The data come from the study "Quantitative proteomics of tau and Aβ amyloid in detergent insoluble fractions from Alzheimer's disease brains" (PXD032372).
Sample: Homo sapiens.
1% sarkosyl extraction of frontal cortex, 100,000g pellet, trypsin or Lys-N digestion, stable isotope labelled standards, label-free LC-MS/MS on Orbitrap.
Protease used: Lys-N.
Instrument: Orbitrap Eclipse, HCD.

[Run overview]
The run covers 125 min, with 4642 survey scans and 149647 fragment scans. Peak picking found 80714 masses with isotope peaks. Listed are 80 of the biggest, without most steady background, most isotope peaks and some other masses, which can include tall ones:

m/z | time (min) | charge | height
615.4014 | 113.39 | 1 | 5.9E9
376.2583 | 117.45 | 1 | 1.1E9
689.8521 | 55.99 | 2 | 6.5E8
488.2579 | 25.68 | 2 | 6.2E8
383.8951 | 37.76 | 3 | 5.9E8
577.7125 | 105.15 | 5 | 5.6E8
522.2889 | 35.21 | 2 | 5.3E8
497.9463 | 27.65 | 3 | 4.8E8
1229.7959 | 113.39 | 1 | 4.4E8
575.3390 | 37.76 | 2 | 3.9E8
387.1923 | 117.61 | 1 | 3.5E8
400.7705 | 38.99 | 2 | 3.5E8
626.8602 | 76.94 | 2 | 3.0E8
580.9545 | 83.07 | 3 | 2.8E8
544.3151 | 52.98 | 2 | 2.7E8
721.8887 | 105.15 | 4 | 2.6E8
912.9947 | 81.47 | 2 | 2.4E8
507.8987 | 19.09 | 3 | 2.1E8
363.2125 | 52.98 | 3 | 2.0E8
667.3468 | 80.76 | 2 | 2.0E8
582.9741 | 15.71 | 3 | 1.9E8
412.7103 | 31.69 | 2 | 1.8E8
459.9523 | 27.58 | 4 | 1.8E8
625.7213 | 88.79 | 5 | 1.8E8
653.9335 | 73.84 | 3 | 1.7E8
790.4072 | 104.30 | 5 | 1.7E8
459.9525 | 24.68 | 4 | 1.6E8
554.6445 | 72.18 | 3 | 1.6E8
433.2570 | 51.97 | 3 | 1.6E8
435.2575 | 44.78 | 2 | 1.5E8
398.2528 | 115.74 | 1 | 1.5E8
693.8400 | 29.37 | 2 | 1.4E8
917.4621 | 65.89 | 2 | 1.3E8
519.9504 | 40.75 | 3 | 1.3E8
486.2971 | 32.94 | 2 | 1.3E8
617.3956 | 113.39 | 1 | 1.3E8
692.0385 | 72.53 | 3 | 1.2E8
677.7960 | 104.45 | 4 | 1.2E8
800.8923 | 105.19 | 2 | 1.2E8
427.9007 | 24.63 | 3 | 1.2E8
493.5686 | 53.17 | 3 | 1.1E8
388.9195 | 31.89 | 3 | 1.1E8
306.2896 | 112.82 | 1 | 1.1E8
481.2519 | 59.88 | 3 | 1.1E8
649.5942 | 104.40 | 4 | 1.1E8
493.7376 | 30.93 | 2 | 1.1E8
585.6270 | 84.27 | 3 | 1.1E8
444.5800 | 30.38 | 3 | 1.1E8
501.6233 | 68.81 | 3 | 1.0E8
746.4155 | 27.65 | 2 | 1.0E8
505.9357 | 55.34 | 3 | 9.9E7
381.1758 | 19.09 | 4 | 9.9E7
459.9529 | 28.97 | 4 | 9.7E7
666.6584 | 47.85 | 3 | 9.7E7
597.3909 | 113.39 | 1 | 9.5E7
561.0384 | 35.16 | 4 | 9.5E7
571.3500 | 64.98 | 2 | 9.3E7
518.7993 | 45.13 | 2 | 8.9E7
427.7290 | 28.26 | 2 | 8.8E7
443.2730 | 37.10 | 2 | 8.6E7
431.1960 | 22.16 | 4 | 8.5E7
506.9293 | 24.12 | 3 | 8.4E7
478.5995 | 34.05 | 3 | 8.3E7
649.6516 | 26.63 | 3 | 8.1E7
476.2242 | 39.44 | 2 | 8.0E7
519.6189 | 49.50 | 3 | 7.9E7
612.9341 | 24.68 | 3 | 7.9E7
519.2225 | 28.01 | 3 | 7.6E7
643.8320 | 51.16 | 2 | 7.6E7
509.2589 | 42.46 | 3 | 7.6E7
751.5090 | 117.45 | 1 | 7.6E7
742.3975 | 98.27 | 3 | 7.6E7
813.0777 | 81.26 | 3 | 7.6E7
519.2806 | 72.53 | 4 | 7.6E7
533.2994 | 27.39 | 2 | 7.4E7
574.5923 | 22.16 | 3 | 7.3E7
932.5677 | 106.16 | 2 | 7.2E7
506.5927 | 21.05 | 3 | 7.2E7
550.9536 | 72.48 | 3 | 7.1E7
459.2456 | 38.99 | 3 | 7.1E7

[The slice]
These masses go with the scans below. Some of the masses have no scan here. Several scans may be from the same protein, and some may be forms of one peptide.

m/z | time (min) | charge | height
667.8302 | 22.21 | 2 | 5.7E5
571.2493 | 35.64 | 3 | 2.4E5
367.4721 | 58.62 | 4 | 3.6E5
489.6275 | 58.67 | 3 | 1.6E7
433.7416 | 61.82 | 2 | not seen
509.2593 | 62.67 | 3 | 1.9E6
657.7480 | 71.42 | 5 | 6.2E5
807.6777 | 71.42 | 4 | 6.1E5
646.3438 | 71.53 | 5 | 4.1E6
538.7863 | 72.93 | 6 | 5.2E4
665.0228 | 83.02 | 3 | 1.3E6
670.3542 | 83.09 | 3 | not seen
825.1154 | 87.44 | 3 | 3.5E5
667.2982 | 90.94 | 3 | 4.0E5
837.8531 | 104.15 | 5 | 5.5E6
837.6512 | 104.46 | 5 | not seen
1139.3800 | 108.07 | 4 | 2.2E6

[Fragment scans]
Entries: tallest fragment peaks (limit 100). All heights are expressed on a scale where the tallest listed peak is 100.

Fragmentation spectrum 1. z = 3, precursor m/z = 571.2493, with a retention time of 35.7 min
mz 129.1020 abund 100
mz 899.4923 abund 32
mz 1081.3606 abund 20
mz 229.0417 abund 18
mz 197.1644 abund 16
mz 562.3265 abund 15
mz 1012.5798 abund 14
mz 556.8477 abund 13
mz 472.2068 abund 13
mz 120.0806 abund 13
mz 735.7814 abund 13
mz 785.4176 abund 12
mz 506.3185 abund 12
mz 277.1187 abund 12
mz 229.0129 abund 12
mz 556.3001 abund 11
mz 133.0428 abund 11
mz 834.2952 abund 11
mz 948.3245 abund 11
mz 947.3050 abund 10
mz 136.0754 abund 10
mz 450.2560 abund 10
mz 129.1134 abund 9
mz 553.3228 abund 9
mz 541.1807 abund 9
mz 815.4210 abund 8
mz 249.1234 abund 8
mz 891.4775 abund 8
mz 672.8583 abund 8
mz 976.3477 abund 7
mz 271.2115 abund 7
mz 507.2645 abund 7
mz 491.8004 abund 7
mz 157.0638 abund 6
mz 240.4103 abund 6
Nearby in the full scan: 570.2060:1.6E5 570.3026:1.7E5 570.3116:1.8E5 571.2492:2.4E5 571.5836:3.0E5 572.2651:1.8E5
Putative peptide: KIFEISC(cam)C(cam)SDHRC(cam)
Est. probability: 90%
Protein: Sialate O-acetylesterase (SIAE, Q9HAT2)
Labelled peaks:
1081.3606	y8
472.2068	y3
120.0806	imm(F)
735.7814	y11 2+
133.0428	imm(C(cam))
834.2952	y6
129.1134	imm(R)
541.1807	y8 2+

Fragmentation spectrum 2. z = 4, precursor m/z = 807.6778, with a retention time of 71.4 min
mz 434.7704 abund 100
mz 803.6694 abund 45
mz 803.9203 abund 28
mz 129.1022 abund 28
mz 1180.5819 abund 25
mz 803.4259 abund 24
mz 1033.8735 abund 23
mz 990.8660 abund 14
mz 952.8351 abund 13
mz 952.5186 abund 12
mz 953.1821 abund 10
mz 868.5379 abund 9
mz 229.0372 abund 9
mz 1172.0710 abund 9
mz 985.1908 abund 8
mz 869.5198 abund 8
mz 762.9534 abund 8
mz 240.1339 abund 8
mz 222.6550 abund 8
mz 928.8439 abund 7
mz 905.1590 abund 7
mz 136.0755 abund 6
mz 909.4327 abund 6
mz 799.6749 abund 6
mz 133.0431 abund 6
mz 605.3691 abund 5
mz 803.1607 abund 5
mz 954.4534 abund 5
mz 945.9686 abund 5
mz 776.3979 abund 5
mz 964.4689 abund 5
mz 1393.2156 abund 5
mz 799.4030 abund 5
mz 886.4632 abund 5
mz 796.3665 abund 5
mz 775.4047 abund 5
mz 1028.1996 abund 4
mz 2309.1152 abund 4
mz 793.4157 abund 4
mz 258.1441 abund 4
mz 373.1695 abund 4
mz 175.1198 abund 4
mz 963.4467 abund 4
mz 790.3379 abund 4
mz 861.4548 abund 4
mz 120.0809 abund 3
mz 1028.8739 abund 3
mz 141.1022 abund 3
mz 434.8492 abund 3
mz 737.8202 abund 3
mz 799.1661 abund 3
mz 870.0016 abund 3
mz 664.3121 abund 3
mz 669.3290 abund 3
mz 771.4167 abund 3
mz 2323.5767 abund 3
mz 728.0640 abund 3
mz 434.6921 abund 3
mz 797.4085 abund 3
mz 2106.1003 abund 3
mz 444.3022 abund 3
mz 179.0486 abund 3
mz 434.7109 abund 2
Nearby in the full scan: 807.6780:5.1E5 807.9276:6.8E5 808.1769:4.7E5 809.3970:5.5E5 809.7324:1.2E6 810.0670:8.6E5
Putative peptide: KEDAANNYARGHYTIGKEIIDPVLDRIR
Est. probability: 90%
Protein: Tubulin alpha-4A chain (TUBA4A, P68366)
Labelled peaks:
434.7704	y7 2+
803.6694	prec-NH3 4+ M+1
803.9203	prec-NH3 4+ M+2
1180.5819	b21 2+
803.4259	prec-NH3 4+
1033.8735	y27 3+
990.8660	y26 3+
952.5186	y25 3+
868.5379	y7
1172.0710	b21-NH3 2+
869.5198	y15 2+
240.1339	b2-H2O
222.6550	y3 2+
928.8439	y24 3+
905.1590	y23 3+
136.0755	imm(Y)
605.3691	y10 2+
803.1607	prec-H2O 4+
796.3665	b14 2+
258.1441	b2
373.1695	b3
175.1198	y1
664.3121	b12 2+
444.3022	y3

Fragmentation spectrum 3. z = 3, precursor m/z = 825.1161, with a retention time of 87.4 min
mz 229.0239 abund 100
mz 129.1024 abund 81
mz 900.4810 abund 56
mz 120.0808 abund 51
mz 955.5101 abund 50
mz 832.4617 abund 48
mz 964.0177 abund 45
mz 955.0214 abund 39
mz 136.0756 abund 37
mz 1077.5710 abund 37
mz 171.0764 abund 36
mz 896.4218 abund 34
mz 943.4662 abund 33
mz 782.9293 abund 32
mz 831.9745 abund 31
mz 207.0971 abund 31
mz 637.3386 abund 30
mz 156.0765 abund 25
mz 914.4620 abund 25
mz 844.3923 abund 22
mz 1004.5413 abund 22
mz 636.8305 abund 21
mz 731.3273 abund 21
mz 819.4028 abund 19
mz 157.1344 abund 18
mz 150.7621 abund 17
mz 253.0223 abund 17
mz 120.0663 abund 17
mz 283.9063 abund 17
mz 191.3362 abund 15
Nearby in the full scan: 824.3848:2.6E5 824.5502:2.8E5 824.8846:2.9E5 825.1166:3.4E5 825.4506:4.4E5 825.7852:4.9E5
Putative peptide: KTILEWEPKPVNQVYTVQIST
Est. probability: 90%
Protein: Tissue factor (F3, P13726)
Labelled peaks:
900.4810	b7
955.5101	b16-NH3 2+
964.0177	b16 2+
955.0214	b16-H2O 2+
136.0756	imm(Y)
1077.5710	b18 2+
831.9745	b14 2+
207.0971	y2
1004.5413	b17-H2O 2+
120.0663	y1

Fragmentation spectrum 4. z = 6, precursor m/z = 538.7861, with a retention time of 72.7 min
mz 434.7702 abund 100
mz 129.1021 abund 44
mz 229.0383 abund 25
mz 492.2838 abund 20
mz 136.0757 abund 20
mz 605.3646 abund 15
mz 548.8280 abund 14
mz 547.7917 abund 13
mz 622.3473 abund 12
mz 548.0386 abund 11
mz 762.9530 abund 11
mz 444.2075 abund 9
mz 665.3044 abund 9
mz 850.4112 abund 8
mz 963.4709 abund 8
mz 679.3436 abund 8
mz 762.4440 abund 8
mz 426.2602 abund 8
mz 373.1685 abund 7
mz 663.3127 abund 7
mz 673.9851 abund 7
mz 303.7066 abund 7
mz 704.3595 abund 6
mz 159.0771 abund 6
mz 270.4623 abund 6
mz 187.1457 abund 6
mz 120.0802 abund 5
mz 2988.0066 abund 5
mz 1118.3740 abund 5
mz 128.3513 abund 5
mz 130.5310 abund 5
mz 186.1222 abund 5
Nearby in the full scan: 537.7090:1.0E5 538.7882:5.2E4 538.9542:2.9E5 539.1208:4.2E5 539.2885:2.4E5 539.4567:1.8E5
The same neutral mass as scan 2, in a different charge state. Shared peaks include that scan's b3, y7 2+ and y10 2+.
Putative peptide: KEDAANNYARGHYTIGKEIIDPVLDRIR
Est. probability: 90%
Protein: Tubulin alpha-4A chain (TUBA4A, P68366)
Labelled peaks:
434.7702	y7 2+
492.2838	y8 2+
136.0757	imm(Y)
605.3646	y10 2+
548.8280	y9 2+
444.2075	b4
762.4440	y13 2+
426.2602	y7-NH3 2+
373.1685	b3
186.1222	int GK

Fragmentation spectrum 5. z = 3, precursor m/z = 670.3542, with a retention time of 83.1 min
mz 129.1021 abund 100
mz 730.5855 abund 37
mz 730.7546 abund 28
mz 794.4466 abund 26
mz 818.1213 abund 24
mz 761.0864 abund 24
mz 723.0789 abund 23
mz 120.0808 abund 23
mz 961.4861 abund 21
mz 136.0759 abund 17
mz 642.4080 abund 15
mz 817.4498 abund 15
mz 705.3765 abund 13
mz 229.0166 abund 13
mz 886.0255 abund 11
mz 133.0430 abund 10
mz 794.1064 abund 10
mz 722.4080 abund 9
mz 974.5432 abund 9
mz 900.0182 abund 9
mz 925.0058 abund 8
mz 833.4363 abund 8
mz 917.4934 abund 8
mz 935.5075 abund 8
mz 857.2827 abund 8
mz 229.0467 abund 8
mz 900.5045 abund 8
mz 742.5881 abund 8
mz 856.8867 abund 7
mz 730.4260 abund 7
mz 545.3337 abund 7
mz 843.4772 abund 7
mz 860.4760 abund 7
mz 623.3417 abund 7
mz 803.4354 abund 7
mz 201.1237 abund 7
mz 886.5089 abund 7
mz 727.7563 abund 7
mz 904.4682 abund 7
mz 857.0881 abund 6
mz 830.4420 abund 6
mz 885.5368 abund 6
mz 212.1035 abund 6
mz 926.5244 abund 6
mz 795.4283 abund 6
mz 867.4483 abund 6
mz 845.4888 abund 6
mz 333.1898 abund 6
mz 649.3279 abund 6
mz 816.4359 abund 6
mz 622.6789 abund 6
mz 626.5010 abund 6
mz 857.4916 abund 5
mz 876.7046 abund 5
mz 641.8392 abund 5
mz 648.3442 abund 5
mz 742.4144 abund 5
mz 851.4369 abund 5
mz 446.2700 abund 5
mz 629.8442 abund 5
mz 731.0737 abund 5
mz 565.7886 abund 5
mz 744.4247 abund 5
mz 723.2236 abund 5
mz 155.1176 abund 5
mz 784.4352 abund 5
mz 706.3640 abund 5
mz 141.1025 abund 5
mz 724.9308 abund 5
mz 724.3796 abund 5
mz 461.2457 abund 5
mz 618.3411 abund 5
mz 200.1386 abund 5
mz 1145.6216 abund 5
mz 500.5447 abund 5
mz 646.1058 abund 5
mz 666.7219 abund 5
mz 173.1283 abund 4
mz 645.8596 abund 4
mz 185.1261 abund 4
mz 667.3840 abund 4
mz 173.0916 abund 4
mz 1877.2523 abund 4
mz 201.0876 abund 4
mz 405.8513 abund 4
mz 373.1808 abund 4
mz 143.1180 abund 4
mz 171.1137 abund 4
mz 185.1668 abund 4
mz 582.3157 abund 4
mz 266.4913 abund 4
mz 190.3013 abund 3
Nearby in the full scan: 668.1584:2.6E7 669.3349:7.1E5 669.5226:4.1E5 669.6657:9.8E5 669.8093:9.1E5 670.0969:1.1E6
Putative peptide: KGM(ox)TTLLSSLGAQC(cam)VIASR
Est. probability: 90%
Protein: 2,4-dienoyl-CoA reductase [(3E)-enoyl-CoA-producing], mitochondrial (DECR1, Q16698)
Labelled peaks:
961.4861	y9
705.3765	y6
133.0430	imm(C(cam))
833.4363	y7
917.4934	b9-H2O
545.3337	y5
904.4682	y8
830.4420	b8-H2O
333.1898	y3
648.3442	b6
446.2700	y4

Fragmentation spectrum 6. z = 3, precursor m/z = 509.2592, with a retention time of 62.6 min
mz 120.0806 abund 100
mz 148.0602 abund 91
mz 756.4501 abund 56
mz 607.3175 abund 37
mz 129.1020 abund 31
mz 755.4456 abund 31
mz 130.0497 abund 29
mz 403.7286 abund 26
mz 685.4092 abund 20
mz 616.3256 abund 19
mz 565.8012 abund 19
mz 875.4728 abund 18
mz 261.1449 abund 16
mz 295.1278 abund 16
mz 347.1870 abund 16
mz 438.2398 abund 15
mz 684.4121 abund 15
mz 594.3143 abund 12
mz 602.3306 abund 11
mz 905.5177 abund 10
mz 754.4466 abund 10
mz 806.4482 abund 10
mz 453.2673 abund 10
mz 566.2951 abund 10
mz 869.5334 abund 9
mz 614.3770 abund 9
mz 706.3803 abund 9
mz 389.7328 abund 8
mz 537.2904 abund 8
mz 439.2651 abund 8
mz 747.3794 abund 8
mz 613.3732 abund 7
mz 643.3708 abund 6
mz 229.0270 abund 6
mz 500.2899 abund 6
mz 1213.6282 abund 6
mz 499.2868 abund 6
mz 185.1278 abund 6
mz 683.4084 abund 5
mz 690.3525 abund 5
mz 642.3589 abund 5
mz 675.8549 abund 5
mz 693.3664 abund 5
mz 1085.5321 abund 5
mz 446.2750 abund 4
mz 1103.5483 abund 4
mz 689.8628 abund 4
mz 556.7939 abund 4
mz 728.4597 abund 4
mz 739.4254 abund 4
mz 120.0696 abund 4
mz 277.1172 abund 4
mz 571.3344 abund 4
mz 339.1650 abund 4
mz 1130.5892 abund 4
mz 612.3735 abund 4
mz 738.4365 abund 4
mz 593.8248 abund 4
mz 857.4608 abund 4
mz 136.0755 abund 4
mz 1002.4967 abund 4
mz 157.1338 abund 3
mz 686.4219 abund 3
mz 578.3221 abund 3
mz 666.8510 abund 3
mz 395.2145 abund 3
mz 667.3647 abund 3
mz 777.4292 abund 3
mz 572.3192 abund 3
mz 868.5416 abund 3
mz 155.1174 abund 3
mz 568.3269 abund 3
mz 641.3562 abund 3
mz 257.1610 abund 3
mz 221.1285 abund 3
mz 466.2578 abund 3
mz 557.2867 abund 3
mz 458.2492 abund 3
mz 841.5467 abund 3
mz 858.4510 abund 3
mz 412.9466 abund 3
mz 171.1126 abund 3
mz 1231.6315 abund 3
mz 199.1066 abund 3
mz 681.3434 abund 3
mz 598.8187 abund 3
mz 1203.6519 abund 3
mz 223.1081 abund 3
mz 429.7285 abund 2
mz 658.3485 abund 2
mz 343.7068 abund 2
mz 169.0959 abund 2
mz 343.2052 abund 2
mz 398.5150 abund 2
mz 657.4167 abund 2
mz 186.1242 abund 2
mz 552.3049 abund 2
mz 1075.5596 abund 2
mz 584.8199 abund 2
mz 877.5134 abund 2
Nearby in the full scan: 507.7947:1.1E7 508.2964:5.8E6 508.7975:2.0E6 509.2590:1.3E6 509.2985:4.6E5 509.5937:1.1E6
Putative peptide: KGAFSRLDPTGTFE
Est. probability: 99%
Protein: 2,4-dienoyl-CoA reductase [(3E)-enoyl-CoA-producing], mitochondrial (DECR1, Q16698)
Labelled peaks:
120.0806	b3-H2O 2+
148.0602	y1
607.3175	b12-H2O 2+
130.0497	y1-H2O
616.3256	b12 2+
565.8012	b11 2+
875.4728	b8
295.1278	y2
438.2398	b8 2+
537.2904	b10 2+
1213.6282	b12-H2O
689.8628	b13 2+
556.7939	b11-H2O 2+
277.1172	y2-H2O
1130.5892	b11
857.4608	b8-H2O
257.1610	b3
557.2867	b11-NH3 2+
858.4510	b8-NH3
171.1126	int PT-CO
1231.6315	b12
199.1066	int PT
681.3434	b13-NH3 2+
1203.6519	a12
429.7285	b8-NH3 2+
169.0959	b2-NH3
186.1242	b2

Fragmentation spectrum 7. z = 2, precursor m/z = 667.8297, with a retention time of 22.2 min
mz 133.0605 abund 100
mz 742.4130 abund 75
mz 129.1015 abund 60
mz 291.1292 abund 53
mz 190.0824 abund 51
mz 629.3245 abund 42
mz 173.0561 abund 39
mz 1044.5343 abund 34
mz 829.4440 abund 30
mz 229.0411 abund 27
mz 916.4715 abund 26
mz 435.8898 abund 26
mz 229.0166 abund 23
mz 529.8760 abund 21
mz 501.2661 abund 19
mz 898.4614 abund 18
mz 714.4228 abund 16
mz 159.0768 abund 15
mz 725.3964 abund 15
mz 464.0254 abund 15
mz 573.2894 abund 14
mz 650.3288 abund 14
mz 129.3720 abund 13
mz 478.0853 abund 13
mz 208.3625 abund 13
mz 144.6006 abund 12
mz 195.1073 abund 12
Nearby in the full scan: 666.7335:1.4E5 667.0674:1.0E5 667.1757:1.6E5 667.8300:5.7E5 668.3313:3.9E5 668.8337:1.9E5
Putative peptide: KATAEQISSQTGN
Est. probability: 99%
Protein: 2,4-dienoyl-CoA reductase [(3E)-enoyl-CoA-producing], mitochondrial (DECR1, Q16698)
Labelled peaks:
133.0605	y1
742.4130	b7
291.1292	y3
190.0824	y2
629.3245	b6
173.0561	y2-NH3
1044.5343	b10
829.4440	b8
916.4715	b9
501.2661	b5
898.4614	b9-H2O
159.0768	int TG
573.2894	b11 2+

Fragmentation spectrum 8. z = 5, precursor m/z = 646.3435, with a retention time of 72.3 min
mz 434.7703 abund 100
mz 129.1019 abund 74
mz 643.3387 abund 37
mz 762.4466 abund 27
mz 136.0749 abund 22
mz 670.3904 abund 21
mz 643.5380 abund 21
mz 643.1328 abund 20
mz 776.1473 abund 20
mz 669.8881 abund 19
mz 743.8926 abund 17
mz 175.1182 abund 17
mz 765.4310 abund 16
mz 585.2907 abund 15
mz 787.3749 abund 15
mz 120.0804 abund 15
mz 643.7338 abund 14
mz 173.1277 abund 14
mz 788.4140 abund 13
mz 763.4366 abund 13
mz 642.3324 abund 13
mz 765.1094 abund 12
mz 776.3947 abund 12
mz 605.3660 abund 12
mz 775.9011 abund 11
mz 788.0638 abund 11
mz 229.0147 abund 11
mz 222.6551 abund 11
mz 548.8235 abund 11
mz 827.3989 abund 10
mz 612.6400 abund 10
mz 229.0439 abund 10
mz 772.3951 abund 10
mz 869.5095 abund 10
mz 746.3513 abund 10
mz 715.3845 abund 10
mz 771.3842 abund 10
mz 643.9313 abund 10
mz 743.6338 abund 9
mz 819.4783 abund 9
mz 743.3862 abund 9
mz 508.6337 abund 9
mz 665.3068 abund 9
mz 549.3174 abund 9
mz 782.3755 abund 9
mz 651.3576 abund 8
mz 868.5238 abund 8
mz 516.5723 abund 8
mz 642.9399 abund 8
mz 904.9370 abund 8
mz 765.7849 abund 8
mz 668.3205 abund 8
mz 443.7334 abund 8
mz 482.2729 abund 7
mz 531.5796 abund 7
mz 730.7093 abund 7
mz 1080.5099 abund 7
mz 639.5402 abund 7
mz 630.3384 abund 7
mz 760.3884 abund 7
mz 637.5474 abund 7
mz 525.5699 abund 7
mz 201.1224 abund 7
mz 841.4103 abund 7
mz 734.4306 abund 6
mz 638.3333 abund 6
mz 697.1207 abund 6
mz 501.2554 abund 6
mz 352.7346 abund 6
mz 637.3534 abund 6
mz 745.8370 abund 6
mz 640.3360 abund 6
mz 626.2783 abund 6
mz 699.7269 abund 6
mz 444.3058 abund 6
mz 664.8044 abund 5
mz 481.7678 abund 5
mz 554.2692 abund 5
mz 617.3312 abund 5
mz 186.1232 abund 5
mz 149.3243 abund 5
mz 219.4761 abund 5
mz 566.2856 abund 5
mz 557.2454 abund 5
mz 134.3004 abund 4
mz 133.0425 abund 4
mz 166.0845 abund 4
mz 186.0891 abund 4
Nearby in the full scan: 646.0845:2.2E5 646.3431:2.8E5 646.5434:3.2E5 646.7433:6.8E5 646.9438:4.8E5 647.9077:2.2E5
Same neutral mass as scan 2, at another charge. Recurring here: scan 2's y1, y3, y3 2+, y7, y7 2+, y10 2+ and y15 2+.
Putative peptide: KEDAANNYARGHYTIGKEIIDPVLDRIR
Est. probability: 90%
Protein: Tubulin alpha-4A chain (TUBA4A, P68366)
Labelled peaks:
434.7703	y7 2+
762.4466	y13 2+
136.0749	imm(Y)
670.3904	y11 2+ M+1
669.8881	y11 2+
175.1182	y1
605.3660	y10 2+
222.6551	y3 2+
548.8235	y9 2+
869.5095	y15 2+
508.6337	y13 3+
868.5238	y7
642.9399	prec-NH3 5+
745.8370	b13 2+
444.3058	y3

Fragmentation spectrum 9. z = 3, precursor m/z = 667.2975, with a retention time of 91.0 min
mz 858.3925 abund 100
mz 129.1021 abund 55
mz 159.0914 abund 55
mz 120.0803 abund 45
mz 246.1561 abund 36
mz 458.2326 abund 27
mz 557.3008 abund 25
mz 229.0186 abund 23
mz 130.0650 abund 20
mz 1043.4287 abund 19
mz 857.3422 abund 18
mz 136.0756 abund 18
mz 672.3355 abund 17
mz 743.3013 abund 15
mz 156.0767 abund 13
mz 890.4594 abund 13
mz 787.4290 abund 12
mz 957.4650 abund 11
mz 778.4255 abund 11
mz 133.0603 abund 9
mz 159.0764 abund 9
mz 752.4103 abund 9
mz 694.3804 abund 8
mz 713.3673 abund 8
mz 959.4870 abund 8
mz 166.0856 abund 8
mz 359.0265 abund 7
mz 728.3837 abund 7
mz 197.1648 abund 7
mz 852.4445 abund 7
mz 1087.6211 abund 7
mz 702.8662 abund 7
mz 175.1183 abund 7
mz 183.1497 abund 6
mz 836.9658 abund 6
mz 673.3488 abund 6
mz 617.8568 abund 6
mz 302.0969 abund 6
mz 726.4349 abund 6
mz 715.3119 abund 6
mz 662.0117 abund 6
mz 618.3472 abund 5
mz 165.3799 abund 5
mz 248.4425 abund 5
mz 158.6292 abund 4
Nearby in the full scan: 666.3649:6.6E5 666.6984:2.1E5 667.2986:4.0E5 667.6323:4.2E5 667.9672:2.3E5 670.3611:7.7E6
Putative peptide: no peptide assigned

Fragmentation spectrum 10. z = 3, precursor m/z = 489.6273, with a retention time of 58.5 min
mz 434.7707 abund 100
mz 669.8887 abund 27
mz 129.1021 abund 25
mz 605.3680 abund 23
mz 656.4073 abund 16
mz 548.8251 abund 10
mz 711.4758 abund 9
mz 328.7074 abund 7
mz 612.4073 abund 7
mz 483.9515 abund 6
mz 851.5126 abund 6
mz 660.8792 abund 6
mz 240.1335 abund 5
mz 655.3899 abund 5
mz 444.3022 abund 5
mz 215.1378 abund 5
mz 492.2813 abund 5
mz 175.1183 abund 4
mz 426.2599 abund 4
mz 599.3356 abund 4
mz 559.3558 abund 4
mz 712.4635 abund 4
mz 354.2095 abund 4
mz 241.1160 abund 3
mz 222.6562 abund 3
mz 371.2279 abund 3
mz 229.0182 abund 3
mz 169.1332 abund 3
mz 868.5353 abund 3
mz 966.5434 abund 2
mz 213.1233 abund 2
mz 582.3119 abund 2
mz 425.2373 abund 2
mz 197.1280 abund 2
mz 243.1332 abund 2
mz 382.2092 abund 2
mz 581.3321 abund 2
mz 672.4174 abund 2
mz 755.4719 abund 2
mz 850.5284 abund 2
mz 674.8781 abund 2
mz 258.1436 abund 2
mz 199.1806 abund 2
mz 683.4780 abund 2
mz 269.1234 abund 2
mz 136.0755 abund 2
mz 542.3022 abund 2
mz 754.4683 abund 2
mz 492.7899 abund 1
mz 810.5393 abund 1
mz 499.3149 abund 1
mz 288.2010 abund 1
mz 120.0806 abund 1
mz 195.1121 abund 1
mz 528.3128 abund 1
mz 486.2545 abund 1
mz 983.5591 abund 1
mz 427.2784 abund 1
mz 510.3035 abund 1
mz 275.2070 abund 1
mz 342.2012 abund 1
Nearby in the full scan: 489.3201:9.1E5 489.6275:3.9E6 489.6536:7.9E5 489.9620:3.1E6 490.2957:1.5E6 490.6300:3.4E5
Relative to scan 4, this peptide measures about 1760.81 Da lighter. The peaks in common include scan 4's y7 2+, y8 2+, y9 2+ and y10 2+.
Putative peptide: KEIIDPVLDRIR
Est. probability: 99%
Protein: Tubulin alpha-4A chain (TUBA4A, P68366)
Labelled peaks:
434.7707	y7 2+
669.8887	y11 2+
605.3680	y10 2+
548.8251	y9 2+
483.9515	prec-NH3 3+
851.5126	y7-NH3
660.8792	y11-H2O 2+
240.1335	b2-H2O
655.3899	y5-NH3
444.3022	y3
215.1378	int EI-CO
492.2813	y8 2+
175.1183	y1
426.2599	y7-NH3 2+
599.3356	b5
241.1160	b2-NH3
222.6562	y3 2+
371.2279	b3
169.1332	int PV-CO
868.5353	y7
582.3119	b5-NH3
425.2373	int IDPV
197.1280	int PV
243.1332	int EI
581.3321	b5-H2O
672.4174	y5
850.5284	y7-H2O
258.1436	b2
542.3022	y4-NH3
288.2010	y2
983.5591	y8
427.2784	y3-NH3
342.2012	int IID
Further peaks fit a co-eluting peptide: KLGLSLVVPGGGIKK, charge 3, m/z 489.32; its peaks: y2 275.2070, y6 559.3558, b6 612.4073, y7 656.4073, b7 711.4758, y8 755.4719, b8 810.5393

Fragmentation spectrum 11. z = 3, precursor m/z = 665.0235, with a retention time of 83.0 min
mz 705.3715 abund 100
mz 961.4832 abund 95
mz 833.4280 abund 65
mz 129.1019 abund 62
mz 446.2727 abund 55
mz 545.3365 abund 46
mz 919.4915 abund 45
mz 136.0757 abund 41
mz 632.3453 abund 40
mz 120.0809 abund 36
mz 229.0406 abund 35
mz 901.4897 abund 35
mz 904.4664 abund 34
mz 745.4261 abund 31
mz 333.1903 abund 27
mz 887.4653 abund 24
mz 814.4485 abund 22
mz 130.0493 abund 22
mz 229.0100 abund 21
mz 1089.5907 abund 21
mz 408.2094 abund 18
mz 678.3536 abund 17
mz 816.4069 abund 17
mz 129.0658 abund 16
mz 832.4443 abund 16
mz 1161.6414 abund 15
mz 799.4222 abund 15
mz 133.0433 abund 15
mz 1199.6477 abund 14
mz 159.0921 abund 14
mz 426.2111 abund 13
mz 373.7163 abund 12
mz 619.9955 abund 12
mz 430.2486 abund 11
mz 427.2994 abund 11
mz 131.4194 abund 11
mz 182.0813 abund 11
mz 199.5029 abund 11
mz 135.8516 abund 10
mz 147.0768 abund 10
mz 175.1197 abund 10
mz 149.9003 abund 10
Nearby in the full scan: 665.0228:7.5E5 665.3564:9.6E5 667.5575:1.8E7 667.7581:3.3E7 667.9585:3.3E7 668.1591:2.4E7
Relative to scan 5, the neutral mass is about 15.99 Da lighter. Recurring here: that scan's y3, y4, y5, y6, y7, y8 and y9. Moved by the same mass: scan 5's b6 to 632.3453.
Putative peptide: KGMTTLLSSLGAQC(cam)VIASR
Est. probability: 99%
Protein: 2,4-dienoyl-CoA reductase [(3E)-enoyl-CoA-producing], mitochondrial (DECR1, Q16698)
Labelled peaks:
705.3715	y6
961.4832	y9
833.4280	y7
446.2727	y4
545.3365	y5
919.4915	b9
632.3453	b6
901.4897	b9-H2O
904.4664	y8
745.4261	b7
333.1903	y3
814.4485	b8-H2O
1089.5907	b11
408.2094	y7-H2O 2+
816.4069	y7-NH3
129.0658	int GA
832.4443	b8
133.0433	imm(C(cam))
175.1197	y1

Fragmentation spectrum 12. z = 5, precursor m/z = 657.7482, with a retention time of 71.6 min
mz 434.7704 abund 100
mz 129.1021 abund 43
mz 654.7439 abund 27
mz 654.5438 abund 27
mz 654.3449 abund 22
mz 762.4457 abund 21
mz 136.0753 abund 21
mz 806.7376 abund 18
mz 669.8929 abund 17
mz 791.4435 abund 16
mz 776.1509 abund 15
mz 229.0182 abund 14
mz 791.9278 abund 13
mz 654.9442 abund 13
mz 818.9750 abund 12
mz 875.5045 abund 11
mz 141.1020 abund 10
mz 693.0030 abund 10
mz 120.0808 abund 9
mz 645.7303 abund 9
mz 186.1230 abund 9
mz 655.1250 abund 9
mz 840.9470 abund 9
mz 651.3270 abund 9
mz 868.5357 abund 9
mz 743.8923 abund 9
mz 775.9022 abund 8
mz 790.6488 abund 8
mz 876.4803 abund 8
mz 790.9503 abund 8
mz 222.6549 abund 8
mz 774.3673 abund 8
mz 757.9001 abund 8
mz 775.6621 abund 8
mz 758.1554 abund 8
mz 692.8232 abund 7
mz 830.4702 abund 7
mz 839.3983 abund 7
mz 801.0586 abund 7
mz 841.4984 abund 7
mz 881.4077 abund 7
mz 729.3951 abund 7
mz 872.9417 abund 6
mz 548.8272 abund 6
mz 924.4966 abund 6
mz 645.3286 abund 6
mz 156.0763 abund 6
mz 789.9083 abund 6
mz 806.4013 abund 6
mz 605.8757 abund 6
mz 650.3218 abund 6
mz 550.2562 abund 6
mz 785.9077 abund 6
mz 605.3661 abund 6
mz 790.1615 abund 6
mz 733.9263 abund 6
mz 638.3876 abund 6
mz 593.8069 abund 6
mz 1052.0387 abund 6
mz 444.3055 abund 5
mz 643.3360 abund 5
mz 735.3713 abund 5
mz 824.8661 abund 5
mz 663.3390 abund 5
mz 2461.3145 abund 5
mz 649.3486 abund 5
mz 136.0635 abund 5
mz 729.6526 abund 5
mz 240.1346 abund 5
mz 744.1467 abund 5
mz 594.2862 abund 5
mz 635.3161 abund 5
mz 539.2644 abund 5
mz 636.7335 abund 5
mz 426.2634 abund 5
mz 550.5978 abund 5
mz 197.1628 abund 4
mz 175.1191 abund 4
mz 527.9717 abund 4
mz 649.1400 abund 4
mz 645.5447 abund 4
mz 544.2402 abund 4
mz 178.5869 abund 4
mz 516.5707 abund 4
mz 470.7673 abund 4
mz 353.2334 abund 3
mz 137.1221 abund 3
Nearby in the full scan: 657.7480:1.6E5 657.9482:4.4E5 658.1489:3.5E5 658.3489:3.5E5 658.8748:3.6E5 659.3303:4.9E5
Putative peptide: KEDAANNYARGH(cam)YTIGKEIIDPVLDRIR
Est. probability: 25%
Next best: KED(cam)AANNYARGHYTIGKEIIDPVLDRIR, 10%
Positional isomers that this scan does not fully resolve.
Protein: Tubulin alpha-4A chain (TUBA4A, P68366), if the peptide is right
Labelled peaks (first sequence):
434.7704	y7 2+
654.7439	prec-NH3 5+ M+2
654.5438	prec-NH3 5+ M+1
654.3449	prec-NH3 5+
762.4457	y13 2+
136.0753	imm(Y)
669.8929	y11 2+
654.9442	prec-NH3 5+ M+3
818.9750	y14 2+
868.5357	y7
222.6549	y3 2+
774.3673	b13 2+
692.8232	b12 2+
881.4077	b15 2+
548.8272	y9 2+
806.4013	b21 3+
550.2562	b14 3+
605.3661	y10 2+
733.9263	y12 2+
444.3055	y3
824.8661	b14 2+
240.1346	b2-H2O
426.2634	y7-NH3 2+
175.1191	y1
516.5707	b13 3+

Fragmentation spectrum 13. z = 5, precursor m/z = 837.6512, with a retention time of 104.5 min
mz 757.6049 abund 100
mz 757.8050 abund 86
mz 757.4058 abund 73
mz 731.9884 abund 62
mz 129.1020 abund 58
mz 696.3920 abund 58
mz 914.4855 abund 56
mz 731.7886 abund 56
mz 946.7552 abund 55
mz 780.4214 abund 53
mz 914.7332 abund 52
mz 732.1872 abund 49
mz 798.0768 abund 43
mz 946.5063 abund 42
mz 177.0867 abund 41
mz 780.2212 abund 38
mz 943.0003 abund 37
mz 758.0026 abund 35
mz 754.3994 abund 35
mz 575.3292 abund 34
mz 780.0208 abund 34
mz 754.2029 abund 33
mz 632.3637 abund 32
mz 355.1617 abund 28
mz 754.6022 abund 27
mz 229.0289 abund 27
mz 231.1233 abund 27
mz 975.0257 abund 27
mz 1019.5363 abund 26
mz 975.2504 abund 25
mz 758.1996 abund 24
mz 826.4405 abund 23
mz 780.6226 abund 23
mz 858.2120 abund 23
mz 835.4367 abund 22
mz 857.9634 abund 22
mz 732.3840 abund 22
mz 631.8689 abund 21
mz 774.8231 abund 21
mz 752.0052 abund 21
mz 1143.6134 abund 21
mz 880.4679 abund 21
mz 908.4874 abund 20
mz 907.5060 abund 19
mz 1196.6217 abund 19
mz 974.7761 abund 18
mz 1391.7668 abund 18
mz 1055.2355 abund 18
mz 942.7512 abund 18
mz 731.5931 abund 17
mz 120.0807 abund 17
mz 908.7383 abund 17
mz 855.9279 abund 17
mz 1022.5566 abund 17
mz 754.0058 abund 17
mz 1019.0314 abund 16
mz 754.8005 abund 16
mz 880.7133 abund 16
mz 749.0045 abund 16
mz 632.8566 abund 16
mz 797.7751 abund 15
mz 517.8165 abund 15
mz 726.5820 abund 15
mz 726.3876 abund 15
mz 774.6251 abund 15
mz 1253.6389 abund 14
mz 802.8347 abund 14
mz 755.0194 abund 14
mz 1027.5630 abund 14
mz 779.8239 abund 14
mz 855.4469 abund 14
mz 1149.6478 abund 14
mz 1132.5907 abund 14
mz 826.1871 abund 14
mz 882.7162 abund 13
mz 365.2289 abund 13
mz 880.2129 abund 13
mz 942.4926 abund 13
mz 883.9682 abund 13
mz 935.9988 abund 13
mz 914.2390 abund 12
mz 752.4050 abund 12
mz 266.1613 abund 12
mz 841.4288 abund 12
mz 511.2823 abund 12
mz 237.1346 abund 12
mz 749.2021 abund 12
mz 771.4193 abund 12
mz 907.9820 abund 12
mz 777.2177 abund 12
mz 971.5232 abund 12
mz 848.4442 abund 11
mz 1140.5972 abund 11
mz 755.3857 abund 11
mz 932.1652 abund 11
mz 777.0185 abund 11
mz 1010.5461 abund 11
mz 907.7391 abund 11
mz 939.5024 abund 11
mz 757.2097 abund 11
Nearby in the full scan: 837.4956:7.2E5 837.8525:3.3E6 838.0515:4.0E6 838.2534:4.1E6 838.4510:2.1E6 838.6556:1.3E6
Putative peptide: KHVPRAVFVDLEPTVIDEIRNGPYRQLFHPEQLITG
Est. probability: 60%
Protein: Tubulin alpha-4A chain (TUBA4A, P68366), if the peptide is right
Labelled peaks:
757.4058	y7
696.3920	b12 2+
177.0867	y2
575.3292	b10 2+
631.8689	b11 2+
1391.7668	b12
120.0807	imm(F)
517.8165	b9 2+
1149.6478	b10
365.2289	b3
266.1613	b2
841.4288	y14-NH3 2+

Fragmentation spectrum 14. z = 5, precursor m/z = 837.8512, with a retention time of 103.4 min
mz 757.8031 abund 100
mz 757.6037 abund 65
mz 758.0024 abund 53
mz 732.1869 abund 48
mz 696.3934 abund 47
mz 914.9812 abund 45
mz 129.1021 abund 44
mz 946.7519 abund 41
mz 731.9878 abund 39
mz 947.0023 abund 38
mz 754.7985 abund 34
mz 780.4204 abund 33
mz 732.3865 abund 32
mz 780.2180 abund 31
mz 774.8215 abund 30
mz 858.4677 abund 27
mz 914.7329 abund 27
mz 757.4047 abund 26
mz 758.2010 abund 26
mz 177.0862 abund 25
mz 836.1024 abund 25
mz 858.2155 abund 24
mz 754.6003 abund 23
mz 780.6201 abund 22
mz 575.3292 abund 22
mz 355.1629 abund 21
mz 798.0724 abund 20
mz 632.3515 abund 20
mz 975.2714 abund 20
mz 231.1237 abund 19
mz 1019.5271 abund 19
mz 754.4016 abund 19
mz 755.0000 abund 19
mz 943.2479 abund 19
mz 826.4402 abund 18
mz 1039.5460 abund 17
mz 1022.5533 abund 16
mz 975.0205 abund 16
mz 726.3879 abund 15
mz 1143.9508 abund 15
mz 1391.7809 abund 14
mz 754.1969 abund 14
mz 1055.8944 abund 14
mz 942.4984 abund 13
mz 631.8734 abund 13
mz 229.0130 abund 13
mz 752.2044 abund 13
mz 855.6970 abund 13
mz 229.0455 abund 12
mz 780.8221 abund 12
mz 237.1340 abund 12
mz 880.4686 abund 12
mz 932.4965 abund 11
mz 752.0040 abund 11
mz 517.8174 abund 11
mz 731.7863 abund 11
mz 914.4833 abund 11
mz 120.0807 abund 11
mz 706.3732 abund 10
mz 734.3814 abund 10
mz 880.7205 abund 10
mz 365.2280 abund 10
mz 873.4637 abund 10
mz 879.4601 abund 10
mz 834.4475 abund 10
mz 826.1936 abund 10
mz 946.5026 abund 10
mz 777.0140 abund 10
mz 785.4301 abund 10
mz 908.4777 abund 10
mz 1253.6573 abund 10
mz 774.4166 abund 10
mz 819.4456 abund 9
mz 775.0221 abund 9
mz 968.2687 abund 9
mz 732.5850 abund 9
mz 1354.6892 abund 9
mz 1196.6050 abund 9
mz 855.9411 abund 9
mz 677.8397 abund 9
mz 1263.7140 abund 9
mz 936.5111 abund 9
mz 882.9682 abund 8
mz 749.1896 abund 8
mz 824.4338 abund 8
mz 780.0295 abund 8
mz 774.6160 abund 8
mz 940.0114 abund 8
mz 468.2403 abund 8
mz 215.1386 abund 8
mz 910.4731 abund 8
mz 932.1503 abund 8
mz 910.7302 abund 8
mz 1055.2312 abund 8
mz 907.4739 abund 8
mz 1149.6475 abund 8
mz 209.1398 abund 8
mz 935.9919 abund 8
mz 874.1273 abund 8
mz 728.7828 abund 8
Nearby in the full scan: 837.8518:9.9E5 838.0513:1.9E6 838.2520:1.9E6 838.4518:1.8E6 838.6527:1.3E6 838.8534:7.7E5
Putative peptide: KHVPRAVFVDLEPTVIDEIRN(deam)GPYRQLFHPEQLITG
Est. probability: 50%
Next best: KHVPRAVFVDLEPTVIDEIRNGPYRQLFHPEQLITG via the M+1 peak, 5%
Protein: Tubulin alpha-4A chain (TUBA4A, P68366), if the peptide is right
Labelled peaks (first sequence):
696.3934	b12 2+
757.4047	y7
177.0862	y2
575.3292	b10 2+
1391.7809	b12
631.8734	b11 2+
517.8174	b9 2+
120.0807	imm(F)
365.2280	b3
834.4475	prec-NH3 5+
932.1503	y24 3+
1149.6475	b10
935.9919	y16 2+

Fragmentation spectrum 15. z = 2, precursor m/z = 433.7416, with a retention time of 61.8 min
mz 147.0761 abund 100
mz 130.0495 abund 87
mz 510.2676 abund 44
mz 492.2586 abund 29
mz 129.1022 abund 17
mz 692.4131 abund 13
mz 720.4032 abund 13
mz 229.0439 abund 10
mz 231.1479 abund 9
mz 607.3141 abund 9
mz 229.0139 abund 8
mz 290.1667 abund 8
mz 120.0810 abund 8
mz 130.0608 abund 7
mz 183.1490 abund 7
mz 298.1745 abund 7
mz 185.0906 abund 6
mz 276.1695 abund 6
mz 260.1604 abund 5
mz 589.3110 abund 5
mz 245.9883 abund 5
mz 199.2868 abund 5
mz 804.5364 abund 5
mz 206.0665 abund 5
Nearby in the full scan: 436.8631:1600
Putative peptide: KFFSPLQ
Est. probability: 85%
Protein: 2,4-dienoyl-CoA reductase [(3E)-enoyl-CoA-producing], mitochondrial (DECR1, Q16698)
Labelled peaks:
147.0761	y1
130.0495	y1-NH3
510.2676	b4
492.2586	b4-H2O
692.4131	a6
720.4032	b6
607.3141	b5
120.0810	imm(F)
298.1745	int SPL
185.0906	int SP
276.1695	b2
260.1604	y2
589.3110	b5-H2O

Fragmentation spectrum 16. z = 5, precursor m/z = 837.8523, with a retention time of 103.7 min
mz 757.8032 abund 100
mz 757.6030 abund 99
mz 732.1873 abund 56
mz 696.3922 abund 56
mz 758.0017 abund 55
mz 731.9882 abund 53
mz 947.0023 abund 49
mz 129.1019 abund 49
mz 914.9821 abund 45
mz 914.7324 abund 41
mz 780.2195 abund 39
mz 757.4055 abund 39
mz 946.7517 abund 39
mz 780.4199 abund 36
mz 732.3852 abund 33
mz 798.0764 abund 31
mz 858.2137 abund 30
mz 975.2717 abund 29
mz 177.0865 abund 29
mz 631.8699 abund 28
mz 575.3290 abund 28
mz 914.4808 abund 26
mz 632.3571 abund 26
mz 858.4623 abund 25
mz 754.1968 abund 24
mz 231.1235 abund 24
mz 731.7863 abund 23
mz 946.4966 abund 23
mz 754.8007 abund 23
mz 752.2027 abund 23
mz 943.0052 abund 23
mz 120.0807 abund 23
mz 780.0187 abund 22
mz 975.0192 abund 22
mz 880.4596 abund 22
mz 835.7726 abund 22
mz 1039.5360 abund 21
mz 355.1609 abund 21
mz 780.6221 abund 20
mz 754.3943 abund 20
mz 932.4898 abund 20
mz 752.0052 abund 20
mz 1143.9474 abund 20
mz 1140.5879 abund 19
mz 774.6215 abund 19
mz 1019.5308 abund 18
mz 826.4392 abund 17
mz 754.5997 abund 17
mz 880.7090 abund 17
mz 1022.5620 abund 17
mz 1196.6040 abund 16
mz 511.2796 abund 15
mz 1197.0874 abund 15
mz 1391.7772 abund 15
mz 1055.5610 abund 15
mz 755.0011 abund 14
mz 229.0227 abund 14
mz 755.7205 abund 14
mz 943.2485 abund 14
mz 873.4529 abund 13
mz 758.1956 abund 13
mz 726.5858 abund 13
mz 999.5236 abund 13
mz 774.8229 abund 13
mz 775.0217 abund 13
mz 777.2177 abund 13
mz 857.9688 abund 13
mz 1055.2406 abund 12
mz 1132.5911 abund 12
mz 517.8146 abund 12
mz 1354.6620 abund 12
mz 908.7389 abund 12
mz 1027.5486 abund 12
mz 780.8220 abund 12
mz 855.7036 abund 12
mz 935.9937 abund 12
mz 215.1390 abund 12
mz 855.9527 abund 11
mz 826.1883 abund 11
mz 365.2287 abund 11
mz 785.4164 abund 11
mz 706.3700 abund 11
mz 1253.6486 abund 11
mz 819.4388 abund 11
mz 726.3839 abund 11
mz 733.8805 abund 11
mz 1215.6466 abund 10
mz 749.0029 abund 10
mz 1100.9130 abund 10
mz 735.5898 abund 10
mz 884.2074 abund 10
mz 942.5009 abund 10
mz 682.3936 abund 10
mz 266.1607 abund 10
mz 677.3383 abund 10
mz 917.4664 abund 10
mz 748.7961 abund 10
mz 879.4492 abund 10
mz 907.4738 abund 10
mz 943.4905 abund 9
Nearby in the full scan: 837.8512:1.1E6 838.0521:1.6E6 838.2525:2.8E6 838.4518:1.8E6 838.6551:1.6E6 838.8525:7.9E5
Putative peptide: KHVPRAVFVDLEPTVIDEIRN(deam)GPYRQLFHPEQLITG
Est. probability: 55%
Next best: KHVPRAVFVDLEPTVIDEIRNGPYRQLFHPEQLITG via the M+1 peak, 20%
Deamidation and a 13C precursor both add about 1 Da.
Protein: Tubulin alpha-4A chain (TUBA4A, P68366), if the peptide is right
Labelled peaks (first sequence):
696.3922	b12 2+
757.4055	y7
177.0865	y2
631.8699	b11 2+
575.3290	b10 2+
120.0807	imm(F)
1391.7772	b12
517.8146	b9 2+
365.2287	b3
1215.6466	b21 2+
266.1607	b2

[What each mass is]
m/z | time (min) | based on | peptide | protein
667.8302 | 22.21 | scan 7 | KATAEQISSQTGN | DECR1
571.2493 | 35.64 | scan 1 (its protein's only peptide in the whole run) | KIFEISC(cam)C(cam)SDHRC(cam) | SIAE (rests on one peptide)
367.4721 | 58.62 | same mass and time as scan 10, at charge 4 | KEIIDPVLDRIR | TUBA4A
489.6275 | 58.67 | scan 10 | KEIIDPVLDRIR | TUBA4A
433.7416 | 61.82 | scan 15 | KFFSPLQ | DECR1
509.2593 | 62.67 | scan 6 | KGAFSRLDPTGTFE | DECR1
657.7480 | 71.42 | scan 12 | KEDAANNYARGH(cam)YTIGKEIIDPVLDRIR (only a guess) | TUBA4A, if the peptide is right
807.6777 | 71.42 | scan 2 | KEDAANNYARGHYTIGKEIIDPVLDRIR | TUBA4A
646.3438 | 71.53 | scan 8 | KEDAANNYARGHYTIGKEIIDPVLDRIR | TUBA4A
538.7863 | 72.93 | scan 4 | KEDAANNYARGHYTIGKEIIDPVLDRIR | TUBA4A
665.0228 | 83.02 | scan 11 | KGMTTLLSSLGAQC(cam)VIASR | DECR1
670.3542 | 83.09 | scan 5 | KGM(ox)TTLLSSLGAQC(cam)VIASR | DECR1
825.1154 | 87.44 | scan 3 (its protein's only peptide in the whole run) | KTILEWEPKPVNQVYTVQIST | F3 (rests on one peptide)
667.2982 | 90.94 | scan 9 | unknown | -
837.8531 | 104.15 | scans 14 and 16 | KHVPRAVFVDLEPTVIDEIRN(deam)GPYRQLFHPEQLITG (uncertain) | TUBA4A, if the peptide is right
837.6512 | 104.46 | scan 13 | KHVPRAVFVDLEPTVIDEIRNGPYRQLFHPEQLITG (uncertain) | TUBA4A, if the peptide is right
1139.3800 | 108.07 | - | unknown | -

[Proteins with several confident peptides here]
- Scans 2, 4, 8 and 10: 2 peptides of Tubulin alpha-4A chain (TUBA4A, P68366). These scans cover residues 96-123 of its 448 residues. Scans 12, 13, 14 and 16 may belong here too.
- Scans 5, 6, 7, 11 and 15: 4 peptides of 2,4-dienoyl-CoA reductase [(3E)-enoyl-CoA-producing], mitochondrial (DECR1, Q16698). These scans cover residues 42-48, 73-91, 97-109 and 246-259 of its 335 residues.